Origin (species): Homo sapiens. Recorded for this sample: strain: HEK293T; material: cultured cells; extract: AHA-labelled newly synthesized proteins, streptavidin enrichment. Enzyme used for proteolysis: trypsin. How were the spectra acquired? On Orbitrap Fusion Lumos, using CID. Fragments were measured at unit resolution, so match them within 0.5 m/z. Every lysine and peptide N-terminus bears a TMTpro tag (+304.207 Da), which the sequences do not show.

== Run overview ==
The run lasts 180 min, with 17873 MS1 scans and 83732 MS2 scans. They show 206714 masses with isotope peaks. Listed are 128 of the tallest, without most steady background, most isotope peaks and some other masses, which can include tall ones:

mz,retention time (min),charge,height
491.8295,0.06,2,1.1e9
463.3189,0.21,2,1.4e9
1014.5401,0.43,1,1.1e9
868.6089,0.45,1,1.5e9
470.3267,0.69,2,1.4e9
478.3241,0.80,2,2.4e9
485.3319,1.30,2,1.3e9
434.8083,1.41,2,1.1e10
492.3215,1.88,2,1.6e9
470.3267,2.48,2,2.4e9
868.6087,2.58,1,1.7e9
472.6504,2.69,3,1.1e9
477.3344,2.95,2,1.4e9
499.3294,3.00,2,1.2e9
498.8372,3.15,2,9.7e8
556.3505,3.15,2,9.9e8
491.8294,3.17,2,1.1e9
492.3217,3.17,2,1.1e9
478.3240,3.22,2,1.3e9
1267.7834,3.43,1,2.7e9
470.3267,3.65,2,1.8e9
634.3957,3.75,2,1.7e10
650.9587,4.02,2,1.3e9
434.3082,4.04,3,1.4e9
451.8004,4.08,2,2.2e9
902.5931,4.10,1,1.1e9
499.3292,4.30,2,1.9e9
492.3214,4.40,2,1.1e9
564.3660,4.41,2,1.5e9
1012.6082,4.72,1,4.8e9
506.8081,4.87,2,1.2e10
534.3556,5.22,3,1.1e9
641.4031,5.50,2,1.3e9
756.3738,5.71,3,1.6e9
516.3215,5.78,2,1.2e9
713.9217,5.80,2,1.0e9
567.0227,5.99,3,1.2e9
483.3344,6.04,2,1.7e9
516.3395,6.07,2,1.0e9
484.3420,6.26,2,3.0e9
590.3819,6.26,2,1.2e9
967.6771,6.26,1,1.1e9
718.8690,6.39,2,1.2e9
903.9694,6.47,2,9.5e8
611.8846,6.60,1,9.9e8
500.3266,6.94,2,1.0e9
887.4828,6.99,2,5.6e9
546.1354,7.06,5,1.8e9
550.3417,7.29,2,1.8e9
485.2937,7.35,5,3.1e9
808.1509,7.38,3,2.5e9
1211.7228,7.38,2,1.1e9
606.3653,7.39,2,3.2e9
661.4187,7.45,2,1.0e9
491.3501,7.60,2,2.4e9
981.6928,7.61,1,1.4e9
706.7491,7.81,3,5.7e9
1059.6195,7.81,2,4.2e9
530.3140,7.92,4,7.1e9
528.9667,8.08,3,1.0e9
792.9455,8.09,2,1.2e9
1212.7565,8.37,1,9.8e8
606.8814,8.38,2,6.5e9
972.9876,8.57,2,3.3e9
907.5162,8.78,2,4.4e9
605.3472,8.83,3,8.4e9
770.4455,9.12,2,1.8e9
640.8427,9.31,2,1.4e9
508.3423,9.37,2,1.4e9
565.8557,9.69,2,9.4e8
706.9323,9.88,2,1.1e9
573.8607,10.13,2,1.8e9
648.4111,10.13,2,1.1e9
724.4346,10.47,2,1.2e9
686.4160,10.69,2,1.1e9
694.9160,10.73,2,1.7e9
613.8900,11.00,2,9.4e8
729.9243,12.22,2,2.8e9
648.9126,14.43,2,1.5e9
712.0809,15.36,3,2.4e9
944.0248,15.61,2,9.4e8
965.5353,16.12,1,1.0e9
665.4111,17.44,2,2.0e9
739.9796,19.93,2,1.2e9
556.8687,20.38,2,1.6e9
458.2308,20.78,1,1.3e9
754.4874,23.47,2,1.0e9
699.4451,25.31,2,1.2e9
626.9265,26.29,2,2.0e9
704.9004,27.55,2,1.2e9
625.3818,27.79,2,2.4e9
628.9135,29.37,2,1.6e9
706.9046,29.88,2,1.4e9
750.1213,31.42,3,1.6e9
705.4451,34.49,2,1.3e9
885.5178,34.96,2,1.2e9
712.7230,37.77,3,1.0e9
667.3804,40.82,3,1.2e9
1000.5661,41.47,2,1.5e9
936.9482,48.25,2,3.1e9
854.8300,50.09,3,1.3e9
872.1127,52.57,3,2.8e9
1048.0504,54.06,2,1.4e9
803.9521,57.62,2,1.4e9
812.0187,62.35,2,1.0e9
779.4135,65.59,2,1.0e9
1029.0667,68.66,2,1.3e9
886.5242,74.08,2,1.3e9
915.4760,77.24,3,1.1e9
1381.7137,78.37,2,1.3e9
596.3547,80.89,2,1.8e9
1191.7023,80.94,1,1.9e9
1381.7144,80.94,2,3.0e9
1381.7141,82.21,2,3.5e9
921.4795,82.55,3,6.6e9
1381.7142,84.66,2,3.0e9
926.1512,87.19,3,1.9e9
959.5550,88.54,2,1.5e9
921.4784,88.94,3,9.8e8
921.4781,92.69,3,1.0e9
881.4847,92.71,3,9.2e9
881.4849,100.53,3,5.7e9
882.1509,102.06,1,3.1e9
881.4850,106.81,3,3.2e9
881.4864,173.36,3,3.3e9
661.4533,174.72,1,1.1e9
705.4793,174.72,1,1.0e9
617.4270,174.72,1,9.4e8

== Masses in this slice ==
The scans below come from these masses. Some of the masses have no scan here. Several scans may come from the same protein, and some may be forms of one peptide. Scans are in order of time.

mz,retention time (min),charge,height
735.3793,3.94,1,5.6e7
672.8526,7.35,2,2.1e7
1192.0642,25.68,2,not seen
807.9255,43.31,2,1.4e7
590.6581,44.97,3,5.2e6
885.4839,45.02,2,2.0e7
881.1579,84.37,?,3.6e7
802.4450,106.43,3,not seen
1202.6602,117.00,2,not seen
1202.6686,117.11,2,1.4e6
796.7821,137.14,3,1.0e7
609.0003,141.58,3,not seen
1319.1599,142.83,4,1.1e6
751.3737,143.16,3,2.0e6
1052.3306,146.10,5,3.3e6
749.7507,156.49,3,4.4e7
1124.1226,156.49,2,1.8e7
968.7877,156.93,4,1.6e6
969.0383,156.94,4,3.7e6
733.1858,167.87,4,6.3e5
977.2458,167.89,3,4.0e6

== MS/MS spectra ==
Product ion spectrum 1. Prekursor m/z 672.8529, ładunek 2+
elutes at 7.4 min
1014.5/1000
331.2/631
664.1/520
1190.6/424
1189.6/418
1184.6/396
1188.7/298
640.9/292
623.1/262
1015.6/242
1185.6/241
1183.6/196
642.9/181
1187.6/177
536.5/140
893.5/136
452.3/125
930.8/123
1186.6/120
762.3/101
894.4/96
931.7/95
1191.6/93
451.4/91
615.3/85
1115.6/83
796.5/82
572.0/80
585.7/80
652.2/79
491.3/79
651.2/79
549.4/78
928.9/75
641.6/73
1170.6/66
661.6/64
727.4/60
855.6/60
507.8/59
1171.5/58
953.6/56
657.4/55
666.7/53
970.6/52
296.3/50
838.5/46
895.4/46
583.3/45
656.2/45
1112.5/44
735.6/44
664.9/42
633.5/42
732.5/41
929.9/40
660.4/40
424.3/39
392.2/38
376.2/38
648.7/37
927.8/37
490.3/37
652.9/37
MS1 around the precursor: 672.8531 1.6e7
Sequences that fit:
- FYFHDGVR, secure, 98%
Fragment ions:
y3 331.2
a1 424.3
b1 452.3
b6²⁺ 536.5
y5 583.3
b2 615.3
precursor-H2O²⁺ 664.1
b3 762.3
y7 893.5
y7 isotope 894.4
b5 1014.5
b5 isotope 1015.6
b7 1170.6
b7 isotope 1171.5

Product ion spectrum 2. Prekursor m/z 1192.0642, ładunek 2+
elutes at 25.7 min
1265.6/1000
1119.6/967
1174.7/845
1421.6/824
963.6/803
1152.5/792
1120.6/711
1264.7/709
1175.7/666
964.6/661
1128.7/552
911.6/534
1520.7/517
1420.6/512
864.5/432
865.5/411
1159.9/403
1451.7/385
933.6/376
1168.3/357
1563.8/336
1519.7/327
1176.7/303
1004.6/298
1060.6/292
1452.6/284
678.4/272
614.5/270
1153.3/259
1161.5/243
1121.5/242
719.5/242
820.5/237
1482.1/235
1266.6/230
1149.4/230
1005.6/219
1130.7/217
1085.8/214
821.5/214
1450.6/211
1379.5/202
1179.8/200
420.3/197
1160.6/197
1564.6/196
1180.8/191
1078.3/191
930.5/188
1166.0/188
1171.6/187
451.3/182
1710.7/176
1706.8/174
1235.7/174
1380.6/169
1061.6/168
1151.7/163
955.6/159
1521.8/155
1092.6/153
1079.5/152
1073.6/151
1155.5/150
Sequences that fit:
- DEEAALADGEDVPYENSVR, secure, 99%
Fragment ions:
b1 420.3
b3 678.4
b5 820.5
y7 864.5
b6 933.6
y8 963.6
b7 1004.6
b7 isotope 1005.6
y9-H2O 1060.6
y9-H2O isotope 1061.6
b8 1119.6
b8 isotope 1120.6
y11 1264.7
y12 1379.5
y12 isotope 1380.6
b11 1420.6
y13 1450.6
b12 1519.7
y14 1563.8
y14 isotope 1564.6

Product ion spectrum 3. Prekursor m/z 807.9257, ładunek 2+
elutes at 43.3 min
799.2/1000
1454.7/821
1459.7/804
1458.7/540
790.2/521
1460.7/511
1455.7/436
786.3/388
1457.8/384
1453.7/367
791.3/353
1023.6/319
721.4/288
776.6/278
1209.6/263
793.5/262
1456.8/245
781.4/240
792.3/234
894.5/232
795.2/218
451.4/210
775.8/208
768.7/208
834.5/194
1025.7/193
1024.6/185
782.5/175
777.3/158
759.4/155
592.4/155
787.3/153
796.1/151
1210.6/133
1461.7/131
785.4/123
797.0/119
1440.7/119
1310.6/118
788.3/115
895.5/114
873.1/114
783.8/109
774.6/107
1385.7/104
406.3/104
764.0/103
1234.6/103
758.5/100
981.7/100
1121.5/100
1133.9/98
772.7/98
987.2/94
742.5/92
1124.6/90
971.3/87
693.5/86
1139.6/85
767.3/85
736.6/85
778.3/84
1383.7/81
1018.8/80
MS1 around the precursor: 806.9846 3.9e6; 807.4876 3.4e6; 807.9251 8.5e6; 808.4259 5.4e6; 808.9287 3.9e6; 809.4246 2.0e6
Sequences that fit:
- TGEEIFGTIGMR, secure, 99%
Fragment ions:
b1 406.3
b3 592.4
b4 721.4
y7 781.4
precursor-H2O²⁺ 799.2
b5 834.5
y8 894.5
y8 isotope 895.5
b6 981.7
y9 1023.6
y9 isotope 1024.6
b8-H2O 1121.5
b8 1139.6
y11 1209.6
y11 isotope 1210.6
b9-H2O 1234.6
b11 1440.7

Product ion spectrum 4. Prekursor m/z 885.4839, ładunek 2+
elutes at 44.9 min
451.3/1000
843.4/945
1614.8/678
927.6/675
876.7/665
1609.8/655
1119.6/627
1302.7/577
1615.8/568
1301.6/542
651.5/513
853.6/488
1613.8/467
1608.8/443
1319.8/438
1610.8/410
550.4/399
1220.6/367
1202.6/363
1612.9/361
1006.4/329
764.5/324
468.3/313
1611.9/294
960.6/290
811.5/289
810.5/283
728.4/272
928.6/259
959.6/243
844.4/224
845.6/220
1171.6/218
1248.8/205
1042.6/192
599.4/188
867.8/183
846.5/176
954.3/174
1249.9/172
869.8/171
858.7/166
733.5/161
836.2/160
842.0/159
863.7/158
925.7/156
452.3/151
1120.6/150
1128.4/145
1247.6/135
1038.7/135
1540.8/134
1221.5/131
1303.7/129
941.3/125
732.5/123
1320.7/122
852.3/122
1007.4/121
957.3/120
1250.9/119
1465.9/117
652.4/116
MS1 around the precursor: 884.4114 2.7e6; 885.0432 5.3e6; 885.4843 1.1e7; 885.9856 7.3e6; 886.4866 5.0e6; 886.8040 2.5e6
Sequences that fit:
- YMEDYLTVK, secure, 99%
Fragment ions:
y1 451.3
y1 isotope 452.3
b1 468.3
y2 550.4
b2 599.4
y3 651.5
y3 isotope 652.4
b3 728.4
y4 764.5
b4 843.4
b4 isotope 844.4
precursor-H2O²⁺ 876.7
y5 927.6
y5 isotope 928.6
b5 1006.4
b5 isotope 1007.4
y6 1042.6
b6 1119.6
b6 isotope 1120.6
y7 1171.6
b7-H2O 1202.6
b7 1220.6
b7 isotope 1221.5
b8-H2O 1301.6
y8 1302.7
y8 isotope 1303.7
b8 1319.8
b8 isotope 1320.7

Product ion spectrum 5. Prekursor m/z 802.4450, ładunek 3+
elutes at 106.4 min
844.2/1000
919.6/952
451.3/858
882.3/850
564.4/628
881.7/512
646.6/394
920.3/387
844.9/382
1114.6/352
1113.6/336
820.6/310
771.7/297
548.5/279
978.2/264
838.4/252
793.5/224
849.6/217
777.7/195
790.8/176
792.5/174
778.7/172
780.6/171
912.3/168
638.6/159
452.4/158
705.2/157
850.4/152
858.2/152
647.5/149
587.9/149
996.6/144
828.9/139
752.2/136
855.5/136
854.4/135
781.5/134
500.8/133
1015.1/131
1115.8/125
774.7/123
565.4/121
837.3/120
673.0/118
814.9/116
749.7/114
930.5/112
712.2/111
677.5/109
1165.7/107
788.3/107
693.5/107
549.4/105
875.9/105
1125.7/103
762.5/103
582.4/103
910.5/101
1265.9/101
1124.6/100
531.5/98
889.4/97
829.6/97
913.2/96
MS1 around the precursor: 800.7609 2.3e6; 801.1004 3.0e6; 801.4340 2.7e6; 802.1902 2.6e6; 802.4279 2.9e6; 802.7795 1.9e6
Sequences that fit:
- EFQQYLPVVM[Oxidation]GPLMK selected as M+1, uncertain, 50%
- EFQ[Deamidated]QYLPVVM[Oxidation]GPLMK, outside chance, 20%
- EFQQ[Deamidated]YLPVVM[Oxidation]GPLMK, outside chance, 15%
Fragment ions (best match):
y1 451.3
y1 isotope 452.4
y7²⁺ 548.5
y2-H2O 564.4
y2-H2O isotope 565.4
y2 582.4
y9²⁺ 646.6
y3-H2O 677.5
b9²⁺ 705.2
y4 792.5
b4 837.3
y5 849.6
y5 isotope 850.4
b12²⁺ 855.5
y6 996.6
b6 1113.6

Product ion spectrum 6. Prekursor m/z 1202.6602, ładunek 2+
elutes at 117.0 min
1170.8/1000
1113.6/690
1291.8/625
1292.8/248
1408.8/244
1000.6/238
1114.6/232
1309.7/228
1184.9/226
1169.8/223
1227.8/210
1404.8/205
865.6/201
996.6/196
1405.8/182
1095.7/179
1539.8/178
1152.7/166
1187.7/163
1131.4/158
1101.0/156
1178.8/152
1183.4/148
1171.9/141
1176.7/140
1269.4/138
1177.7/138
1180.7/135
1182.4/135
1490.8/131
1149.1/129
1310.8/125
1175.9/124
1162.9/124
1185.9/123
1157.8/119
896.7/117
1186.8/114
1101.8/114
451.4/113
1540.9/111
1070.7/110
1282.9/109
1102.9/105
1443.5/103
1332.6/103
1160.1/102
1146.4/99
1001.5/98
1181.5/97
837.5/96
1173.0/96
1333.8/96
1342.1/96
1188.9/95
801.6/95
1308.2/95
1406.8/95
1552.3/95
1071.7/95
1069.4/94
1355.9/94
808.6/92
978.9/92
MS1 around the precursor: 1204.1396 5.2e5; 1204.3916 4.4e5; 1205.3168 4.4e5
Sequences that fit:
- EFQQYLPVVMGPLM[Oxidation]K, secure, 99%
Fragment ions:
y1 451.4
y4 808.6
b4 837.5
y5 865.6
y6 996.6
b5 1000.6
b5 isotope 1001.5
y7 or b6-H2O 1095.7
b6 1113.6
b6 isotope 1114.6
y9 1291.8
y9 isotope 1292.8
b8 1309.7
b8 isotope 1310.8
y10 1404.8
y10 isotope 1405.8
b9 1408.8
b10 1539.8
b10 isotope 1540.9

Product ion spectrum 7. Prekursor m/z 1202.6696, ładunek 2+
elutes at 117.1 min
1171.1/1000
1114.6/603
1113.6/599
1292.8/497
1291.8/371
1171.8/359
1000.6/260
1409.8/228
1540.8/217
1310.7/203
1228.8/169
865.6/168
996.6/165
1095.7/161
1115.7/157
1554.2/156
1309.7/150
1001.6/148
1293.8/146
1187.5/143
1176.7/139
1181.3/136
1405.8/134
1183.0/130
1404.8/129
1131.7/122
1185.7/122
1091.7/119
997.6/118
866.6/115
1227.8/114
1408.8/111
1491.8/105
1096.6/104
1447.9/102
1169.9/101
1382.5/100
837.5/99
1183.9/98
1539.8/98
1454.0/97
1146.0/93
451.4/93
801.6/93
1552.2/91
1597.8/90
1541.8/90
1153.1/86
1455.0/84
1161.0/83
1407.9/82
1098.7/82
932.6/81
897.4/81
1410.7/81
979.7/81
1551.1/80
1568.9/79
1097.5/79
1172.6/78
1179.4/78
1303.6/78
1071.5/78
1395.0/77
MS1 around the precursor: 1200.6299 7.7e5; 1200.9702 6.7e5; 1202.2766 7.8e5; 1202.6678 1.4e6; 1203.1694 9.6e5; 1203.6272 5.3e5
Same precursor as scan 6 and at about the same time. Shared peaks include scan 6's b8, b9, b10, y1, y5, y6, y9 and y10.
Sequences that fit:
- EFQQYLPVVMGPLM[Oxidation]K, secure, 98%
Fragment ions:
y1 451.4
b4 837.5
y5 865.6
y5 isotope 866.6
y6 996.6
y6 isotope 997.6
b5 1000.6
b5 isotope 1001.6
y7 1095.7
b6 1113.6
y9 1291.8
b8-NH3 1292.8
b8-NH3 isotope 1293.8
b8 1309.7
y10 1404.8
y10 isotope 1405.8
b9 1408.8
b10 1539.8
a11 1568.9

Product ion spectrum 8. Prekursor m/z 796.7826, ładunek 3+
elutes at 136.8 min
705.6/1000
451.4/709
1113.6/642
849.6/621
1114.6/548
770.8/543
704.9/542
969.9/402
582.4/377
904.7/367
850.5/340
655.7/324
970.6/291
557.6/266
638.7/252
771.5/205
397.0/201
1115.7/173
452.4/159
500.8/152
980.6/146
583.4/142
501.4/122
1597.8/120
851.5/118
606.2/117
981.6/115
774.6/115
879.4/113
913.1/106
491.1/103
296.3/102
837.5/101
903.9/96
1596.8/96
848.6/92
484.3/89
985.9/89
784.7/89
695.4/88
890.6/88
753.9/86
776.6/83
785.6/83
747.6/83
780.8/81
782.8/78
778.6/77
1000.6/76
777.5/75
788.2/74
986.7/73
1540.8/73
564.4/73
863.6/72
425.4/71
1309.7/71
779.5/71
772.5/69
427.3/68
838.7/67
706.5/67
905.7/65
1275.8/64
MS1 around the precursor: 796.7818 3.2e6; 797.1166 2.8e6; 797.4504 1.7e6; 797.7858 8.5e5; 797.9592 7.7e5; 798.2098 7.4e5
Relative to scan 6, the neutral mass is about 15.98 Da lighter. Recurring here: scan 6's b4, b5, b6, b8 and y1. Moved by the same mass: scan 6's y5 to 849.6, y6 to 980.6, y9 to 1275.8.
Sequences that fit:
- EFQQYLPVVMGPLMK, secure, 99%
Fragment ions:
y4²⁺ 397.0
y5²⁺ 425.4
y1 451.4
y1 isotope 452.4
b5²⁺ 500.8
b6²⁺ 557.6
y2-H2O 564.4
y2 582.4
y2 isotope 583.4
b7²⁺ 606.2
y9²⁺ 638.7
b8²⁺ 655.7
y3 or y10²⁺ 695.4
b9²⁺ 704.9
b10²⁺ 770.8
y11²⁺ 776.6
b4 837.5
b4 isotope 838.7
y5 849.6
y5 isotope 850.5
b13²⁺ 903.9
y13²⁺ 904.7
b14²⁺ 969.9
y6 980.6
y6 isotope 981.6
b5 1000.6
b6 1113.6
b6 isotope 1114.6
y9 1275.8
b8 1309.7
b11 1596.8

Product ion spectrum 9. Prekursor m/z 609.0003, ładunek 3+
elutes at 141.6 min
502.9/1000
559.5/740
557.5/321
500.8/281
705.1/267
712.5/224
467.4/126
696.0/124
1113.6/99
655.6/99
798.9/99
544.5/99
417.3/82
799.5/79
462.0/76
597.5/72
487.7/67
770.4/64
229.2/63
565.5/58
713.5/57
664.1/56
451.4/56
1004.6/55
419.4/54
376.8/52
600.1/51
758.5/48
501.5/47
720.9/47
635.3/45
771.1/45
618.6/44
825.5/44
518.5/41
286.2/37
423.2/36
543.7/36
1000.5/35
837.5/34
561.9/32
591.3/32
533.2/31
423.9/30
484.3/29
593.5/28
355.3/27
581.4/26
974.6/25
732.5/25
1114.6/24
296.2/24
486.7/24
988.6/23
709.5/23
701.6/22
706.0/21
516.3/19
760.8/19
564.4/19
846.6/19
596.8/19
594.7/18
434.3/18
Relative to scan 8, the neutral mass is about 563.35 Da lighter. Shared peaks include that scan's b4, b5, b5²⁺, b6, b6²⁺, b8²⁺, b9²⁺ and b10²⁺. Shifted by that mass: that scan's y5 to 286.2 (y3 here), y6 to 417.3 (y4 here), y9 to 712.5 (y7 here).
Sequences that fit:
- EFQQYLPVVMGPL, probable, 90%
Fragment ions:
y2 229.2
y3 286.2
y4 417.3
b1 434.3
b5²⁺ 500.8
y5 516.3
b6²⁺ 557.5
b2 581.4
b8²⁺ 655.6
b9-H2O²⁺ 696.0
b9²⁺ 705.1
b3 709.5
y7 712.5
y7 isotope 713.5
b10²⁺ 770.4
b11²⁺ 798.9
y8 825.5
b4 837.5
y9 988.6
b5 1000.5
b6 1113.6
b6 isotope 1114.6

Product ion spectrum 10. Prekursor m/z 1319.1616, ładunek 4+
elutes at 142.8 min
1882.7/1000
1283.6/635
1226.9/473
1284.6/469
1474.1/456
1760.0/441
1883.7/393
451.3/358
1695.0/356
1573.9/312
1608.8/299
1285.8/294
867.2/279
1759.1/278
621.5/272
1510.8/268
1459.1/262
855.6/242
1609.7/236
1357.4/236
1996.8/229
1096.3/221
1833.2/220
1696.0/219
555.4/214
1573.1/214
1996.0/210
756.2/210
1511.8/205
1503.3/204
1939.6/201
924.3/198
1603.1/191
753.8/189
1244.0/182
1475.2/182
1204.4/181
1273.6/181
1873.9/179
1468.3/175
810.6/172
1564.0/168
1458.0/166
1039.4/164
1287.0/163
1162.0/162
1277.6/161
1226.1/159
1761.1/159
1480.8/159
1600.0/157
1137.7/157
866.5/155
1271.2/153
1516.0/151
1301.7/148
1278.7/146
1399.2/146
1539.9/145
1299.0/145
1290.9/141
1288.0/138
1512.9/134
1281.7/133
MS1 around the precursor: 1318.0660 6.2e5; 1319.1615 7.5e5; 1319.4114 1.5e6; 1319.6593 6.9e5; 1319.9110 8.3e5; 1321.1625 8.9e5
Sequences that fit:
- TASIKPEVALLDTQDMEN[Deamidated]M[Oxidation]SDDDGWEFVNLGDQQSFGIK, outside chance, 30%
- TASIKPEVALLDTQDMENM[Oxidation]SDDDGWEFVNLGDQQSFGIK selected as M+1, outside chance, 20%
- TASIKPEVALLDTQ[Deamidated]DMENM[Oxidation]SDDDGWEFVNLGDQQSFGIK, outside chance, 20%
- TASIKPEVALLDTQ[Deamidated]DM[Oxidation]ENMSDDDGWEFVNLGDQQSFGIK, outside chance, 10%
Fragment ions (best match):
y1 451.3
b5²⁺ 555.4
y3 621.5
b9²⁺ 753.8
y11²⁺ 756.2
y5 855.6
b11²⁺ 866.5
b12²⁺ 924.3
b15²⁺ 1096.3
b16²⁺ 1162.0
y8 1226.9
y9 1283.6
y9 isotope 1284.6
b19²⁺ 1357.4
y11 1510.8
y11 isotope 1511.8
b22²⁺ 1516.0
b23²⁺ 1573.1
y25²⁺ or y37³⁺ 1600.0
b25²⁺ 1695.0
b27²⁺ 1833.2
b28²⁺ 1882.7
b29²⁺ 1939.6
b30²⁺ 1996.0

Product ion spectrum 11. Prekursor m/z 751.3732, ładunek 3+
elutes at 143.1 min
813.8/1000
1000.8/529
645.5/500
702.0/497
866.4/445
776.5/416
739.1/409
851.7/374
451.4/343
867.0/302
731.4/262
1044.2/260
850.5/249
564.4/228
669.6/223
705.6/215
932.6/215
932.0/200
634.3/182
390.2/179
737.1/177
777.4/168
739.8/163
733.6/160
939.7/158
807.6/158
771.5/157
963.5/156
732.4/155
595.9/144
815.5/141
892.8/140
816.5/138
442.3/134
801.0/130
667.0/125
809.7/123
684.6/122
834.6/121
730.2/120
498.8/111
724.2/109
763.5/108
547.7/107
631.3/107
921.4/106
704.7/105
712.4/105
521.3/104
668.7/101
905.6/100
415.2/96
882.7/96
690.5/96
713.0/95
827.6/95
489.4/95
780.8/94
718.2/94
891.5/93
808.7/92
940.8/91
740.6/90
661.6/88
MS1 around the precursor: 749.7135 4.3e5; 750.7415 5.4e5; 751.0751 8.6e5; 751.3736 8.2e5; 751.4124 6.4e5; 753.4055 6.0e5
Sequences that fit:
- AIGTEPDSDVLSEIMHSF, secure, 99%
Fragment ions:
y3 390.2
b2 489.4
y4 521.3
b9²⁺ 595.9
y5 634.3
b10²⁺ 645.5
y12²⁺ 690.5
b11²⁺ 702.0
y13²⁺ 739.1
y6 763.5
b5 776.5
b5 isotope 777.4
y7 850.5
b14²⁺ 866.4
y16²⁺ 882.7
b15²⁺ 932.0
y8 963.5
b16²⁺ 1000.8
b17²⁺ 1044.2

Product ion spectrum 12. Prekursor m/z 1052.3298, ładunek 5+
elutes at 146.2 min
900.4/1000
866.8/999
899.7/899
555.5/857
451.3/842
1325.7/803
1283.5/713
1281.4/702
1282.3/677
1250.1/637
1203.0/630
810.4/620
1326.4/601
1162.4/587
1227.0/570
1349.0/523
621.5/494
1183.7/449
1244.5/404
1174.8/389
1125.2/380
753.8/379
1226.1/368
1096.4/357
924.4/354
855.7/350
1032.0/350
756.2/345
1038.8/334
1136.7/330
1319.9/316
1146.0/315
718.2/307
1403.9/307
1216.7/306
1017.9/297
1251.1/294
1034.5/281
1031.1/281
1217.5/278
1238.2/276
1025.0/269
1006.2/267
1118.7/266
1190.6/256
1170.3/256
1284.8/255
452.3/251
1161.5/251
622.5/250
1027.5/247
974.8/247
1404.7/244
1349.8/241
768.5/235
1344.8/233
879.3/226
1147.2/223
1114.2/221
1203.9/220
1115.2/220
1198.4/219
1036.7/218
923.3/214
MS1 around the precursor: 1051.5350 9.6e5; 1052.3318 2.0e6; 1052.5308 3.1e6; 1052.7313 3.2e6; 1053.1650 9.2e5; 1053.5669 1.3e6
Sequences that fit:
- TASIKPEVALLDTQDMENMSDDDGWEFVNLGDQQSFGIK selected as M+1, favoured, 75%
- TASIKPEVALLDTQDMENMSDDDGWEFVN[Deamidated]LGDQQSFGIK, outside chance, 10%
- TASIKPEVALLDTQDMEN[Deamidated]MSDDDGWEFVNLGDQQSFGIK, outside chance, 5%
Either deamidation, or the instrument picked a heavier isotope.
Fragment ions (best match):
y1 451.3
y1 isotope 452.3
b5²⁺ 555.5
y3 621.5
y3 isotope 622.5
b8²⁺ 718.2
b9²⁺ 753.8
y11²⁺ 756.2
y4 768.5
y5 855.7
b11²⁺ 866.8
y13²⁺ 879.3
b12²⁺ 924.4
b13²⁺ 974.8
y15²⁺ 1036.7
b14²⁺ 1038.8
b15²⁺ 1096.4
y20²⁺ 1281.4
y9 or b18²⁺ 1283.5
b19²⁺ 1349.0
y22²⁺ 1403.9

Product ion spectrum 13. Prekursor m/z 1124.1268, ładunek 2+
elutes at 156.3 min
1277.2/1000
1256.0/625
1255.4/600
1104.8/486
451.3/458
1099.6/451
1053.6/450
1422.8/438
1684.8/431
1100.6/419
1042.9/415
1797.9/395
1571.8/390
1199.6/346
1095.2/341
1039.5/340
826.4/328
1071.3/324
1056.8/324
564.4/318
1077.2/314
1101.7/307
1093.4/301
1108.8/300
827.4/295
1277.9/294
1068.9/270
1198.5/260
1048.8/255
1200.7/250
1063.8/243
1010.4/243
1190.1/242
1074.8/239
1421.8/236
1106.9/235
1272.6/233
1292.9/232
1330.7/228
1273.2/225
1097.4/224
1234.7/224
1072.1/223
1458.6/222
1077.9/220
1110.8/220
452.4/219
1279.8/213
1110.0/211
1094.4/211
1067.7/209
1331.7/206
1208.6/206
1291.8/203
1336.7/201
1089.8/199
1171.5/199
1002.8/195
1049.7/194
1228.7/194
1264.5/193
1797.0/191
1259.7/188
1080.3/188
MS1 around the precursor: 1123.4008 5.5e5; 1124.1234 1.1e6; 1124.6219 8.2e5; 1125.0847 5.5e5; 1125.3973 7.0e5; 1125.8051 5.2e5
Sequences that fit:
- FMQDASDVMQLLLK, probable, 90%
Fragment ions:
y1 451.3
y2 564.4
b4 826.4
b7 1099.6
b8 1198.5
y10 1421.8
b13 1797.0

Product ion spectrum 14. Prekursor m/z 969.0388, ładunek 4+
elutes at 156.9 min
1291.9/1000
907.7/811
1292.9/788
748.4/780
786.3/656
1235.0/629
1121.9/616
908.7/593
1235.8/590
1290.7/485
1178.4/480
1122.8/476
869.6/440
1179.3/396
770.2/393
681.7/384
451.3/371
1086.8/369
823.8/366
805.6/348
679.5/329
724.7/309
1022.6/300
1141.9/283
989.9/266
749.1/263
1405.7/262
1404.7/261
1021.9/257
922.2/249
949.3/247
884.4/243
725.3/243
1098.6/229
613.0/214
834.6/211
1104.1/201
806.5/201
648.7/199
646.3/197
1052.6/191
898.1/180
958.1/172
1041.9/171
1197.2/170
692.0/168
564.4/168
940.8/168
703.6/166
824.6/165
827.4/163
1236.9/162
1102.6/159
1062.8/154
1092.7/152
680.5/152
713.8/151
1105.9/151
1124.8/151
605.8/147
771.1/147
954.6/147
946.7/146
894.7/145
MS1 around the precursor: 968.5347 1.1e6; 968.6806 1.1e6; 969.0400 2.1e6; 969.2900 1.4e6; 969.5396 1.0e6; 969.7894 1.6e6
Sequences that fit:
- LN[Deamidated]LIHSEISNLAGFEVEAIINPTNADIDLK, uncertain, 45%
- LNLIHSEISN[Deamidated]LAGFEVEAIINPTNADIDLK, outside chance, 35%
- LNLIHSEISNLAGFEVEAIINPTNADIDLK selected as M+1, outside chance, 10%
Fragment ions (best match):
y1 451.3
y2 564.4
b3 or y9²⁺ 646.3
y3 679.5
y3 isotope 680.5
b13²⁺ 834.6
y5 907.7
y5 isotope 908.7
b17²⁺ 1086.8
y7 1092.7
y17²⁺ 1104.1
b18²⁺ 1121.9
b19²⁺ 1178.4
b20²⁺ 1235.0
y9 1290.7
y10 1404.7
y10 isotope 1405.7

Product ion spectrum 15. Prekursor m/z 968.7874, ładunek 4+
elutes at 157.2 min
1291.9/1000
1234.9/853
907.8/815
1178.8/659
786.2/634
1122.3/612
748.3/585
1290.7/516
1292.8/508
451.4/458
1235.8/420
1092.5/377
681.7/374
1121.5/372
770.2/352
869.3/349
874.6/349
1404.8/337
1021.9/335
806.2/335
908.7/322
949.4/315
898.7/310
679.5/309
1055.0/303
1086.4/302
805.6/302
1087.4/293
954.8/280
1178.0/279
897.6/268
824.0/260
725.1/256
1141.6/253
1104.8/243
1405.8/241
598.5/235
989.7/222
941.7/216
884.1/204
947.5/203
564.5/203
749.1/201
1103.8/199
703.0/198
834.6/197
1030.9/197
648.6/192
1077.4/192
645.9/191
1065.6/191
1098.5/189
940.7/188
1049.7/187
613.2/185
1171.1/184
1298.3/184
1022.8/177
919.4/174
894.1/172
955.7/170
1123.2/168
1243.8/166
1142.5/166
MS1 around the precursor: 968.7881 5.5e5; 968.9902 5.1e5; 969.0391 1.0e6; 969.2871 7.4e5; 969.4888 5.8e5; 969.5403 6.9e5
Sequences that fit:
- LNLIHSEISNLAGFEVEAIINPTNADIDLK, secure, 99%
Fragment ions:
y1 451.4
y2 564.5
b8²⁺ 613.2
y3 679.5
y10²⁺ 703.0
b11²⁺ 770.2
b12²⁺ 805.6
b16²⁺ 1021.9
b17²⁺ 1086.4
y17²⁺ 1103.8
b18²⁺ 1121.5
b20²⁺ 1234.9
y9 1290.7
b21²⁺ 1291.9
y10 1404.8
y10 isotope 1405.8

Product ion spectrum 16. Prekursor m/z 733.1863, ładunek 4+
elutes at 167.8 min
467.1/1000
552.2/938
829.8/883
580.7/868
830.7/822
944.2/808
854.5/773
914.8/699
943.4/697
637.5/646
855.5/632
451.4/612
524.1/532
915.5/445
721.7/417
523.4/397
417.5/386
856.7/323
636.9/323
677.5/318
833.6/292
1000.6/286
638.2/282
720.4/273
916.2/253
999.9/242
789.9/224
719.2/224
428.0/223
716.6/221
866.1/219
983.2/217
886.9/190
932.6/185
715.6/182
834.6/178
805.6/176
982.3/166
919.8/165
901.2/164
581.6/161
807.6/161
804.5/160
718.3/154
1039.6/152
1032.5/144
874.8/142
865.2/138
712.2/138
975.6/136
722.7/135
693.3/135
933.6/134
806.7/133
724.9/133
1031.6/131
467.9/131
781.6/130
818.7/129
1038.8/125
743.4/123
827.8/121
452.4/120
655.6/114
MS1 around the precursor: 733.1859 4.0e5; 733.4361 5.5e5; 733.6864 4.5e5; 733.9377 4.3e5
Sequences that fit:
- SGLTGLVIGGLYPVFLAIPVNGGLAAR, probable, 90%
Fragment ions:
b5 720.4
y16²⁺ 829.8
b6 833.6
b6 isotope 834.6
y9 854.5
y18²⁺ 914.8
b7 932.6
b7 isotope 933.6
y19²⁺ 943.4
b17²⁺ 982.3
y20²⁺ 999.9
b18²⁺ or y11 1038.8

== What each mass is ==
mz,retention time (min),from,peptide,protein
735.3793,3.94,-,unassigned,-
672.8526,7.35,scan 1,FYFHDGVR,IPO5
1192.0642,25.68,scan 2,DEEAALADGEDVPYENSVR,SMG1
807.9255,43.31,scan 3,TGEEIFGTIGMR,PRMT1
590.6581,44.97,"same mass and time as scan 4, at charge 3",YMEDYLTVK,PRMT1
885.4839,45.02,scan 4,YMEDYLTVK,PRMT1
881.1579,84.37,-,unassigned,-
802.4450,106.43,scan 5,EFQQYLPVVM[Oxidation]GPLMK selected as M+1 (modification uncertain),IPO5
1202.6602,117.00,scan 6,EFQQYLPVVMGPLM[Oxidation]K,IPO5
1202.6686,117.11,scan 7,EFQQYLPVVMGPLM[Oxidation]K,IPO5
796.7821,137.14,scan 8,EFQQYLPVVMGPLMK,IPO5
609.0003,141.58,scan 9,EFQQYLPVVMGPL,IPO5
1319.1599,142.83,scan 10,TASIKPEVALLDTQDMEN[Deamidated]M[Oxidation]SDDDGWEFVNLGDQQSFGIK (only a guess),"IPO5, if the peptide is right"
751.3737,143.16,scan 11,AIGTEPDSDVLSEIMHSF,IPO5
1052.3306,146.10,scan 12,TASIKPEVALLDTQDMENMSDDDGWEFVNLGDQQSFGIK selected as M+1 (uncertain),IPO5
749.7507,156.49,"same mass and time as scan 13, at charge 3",FMQDASDVMQLLLK,IPO5
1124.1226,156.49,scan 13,FMQDASDVMQLLLK,IPO5
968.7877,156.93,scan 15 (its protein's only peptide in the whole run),LNLIHSEISNLAGFEVEAIINPTNADIDLK,MACROH2A1 (rests on one peptide)
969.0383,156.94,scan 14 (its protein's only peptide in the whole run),LN[Deamidated]LIHSEISNLAGFEVEAIINPTNADIDLK (modification uncertain),MACROH2A1 (rests on one peptide)
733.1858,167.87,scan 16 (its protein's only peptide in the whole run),SGLTGLVIGGLYPVFLAIPVNGGLAAR,TMEM126A (rests on one peptide)
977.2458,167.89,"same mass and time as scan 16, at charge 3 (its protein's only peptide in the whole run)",SGLTGLVIGGLYPVFLAIPVNGGLAAR,TMEM126A (rests on one peptide)

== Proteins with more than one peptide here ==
- Scans 1, 5, 6, 7, 8, 9, 11, 12 and 13: 6 peptides of Importin-5 (IPO5, O00410). These scans cover residues 573-586, 618-671, 713-720 and 756-773 of its 1097 residues. Scan 10 may belong here too.
- Scans 3 and 4: 2 peptides of Protein arginine N-methyltransferase 1 (PRMT1, Q99873). These scans cover residues 318-338 of its 371 residues.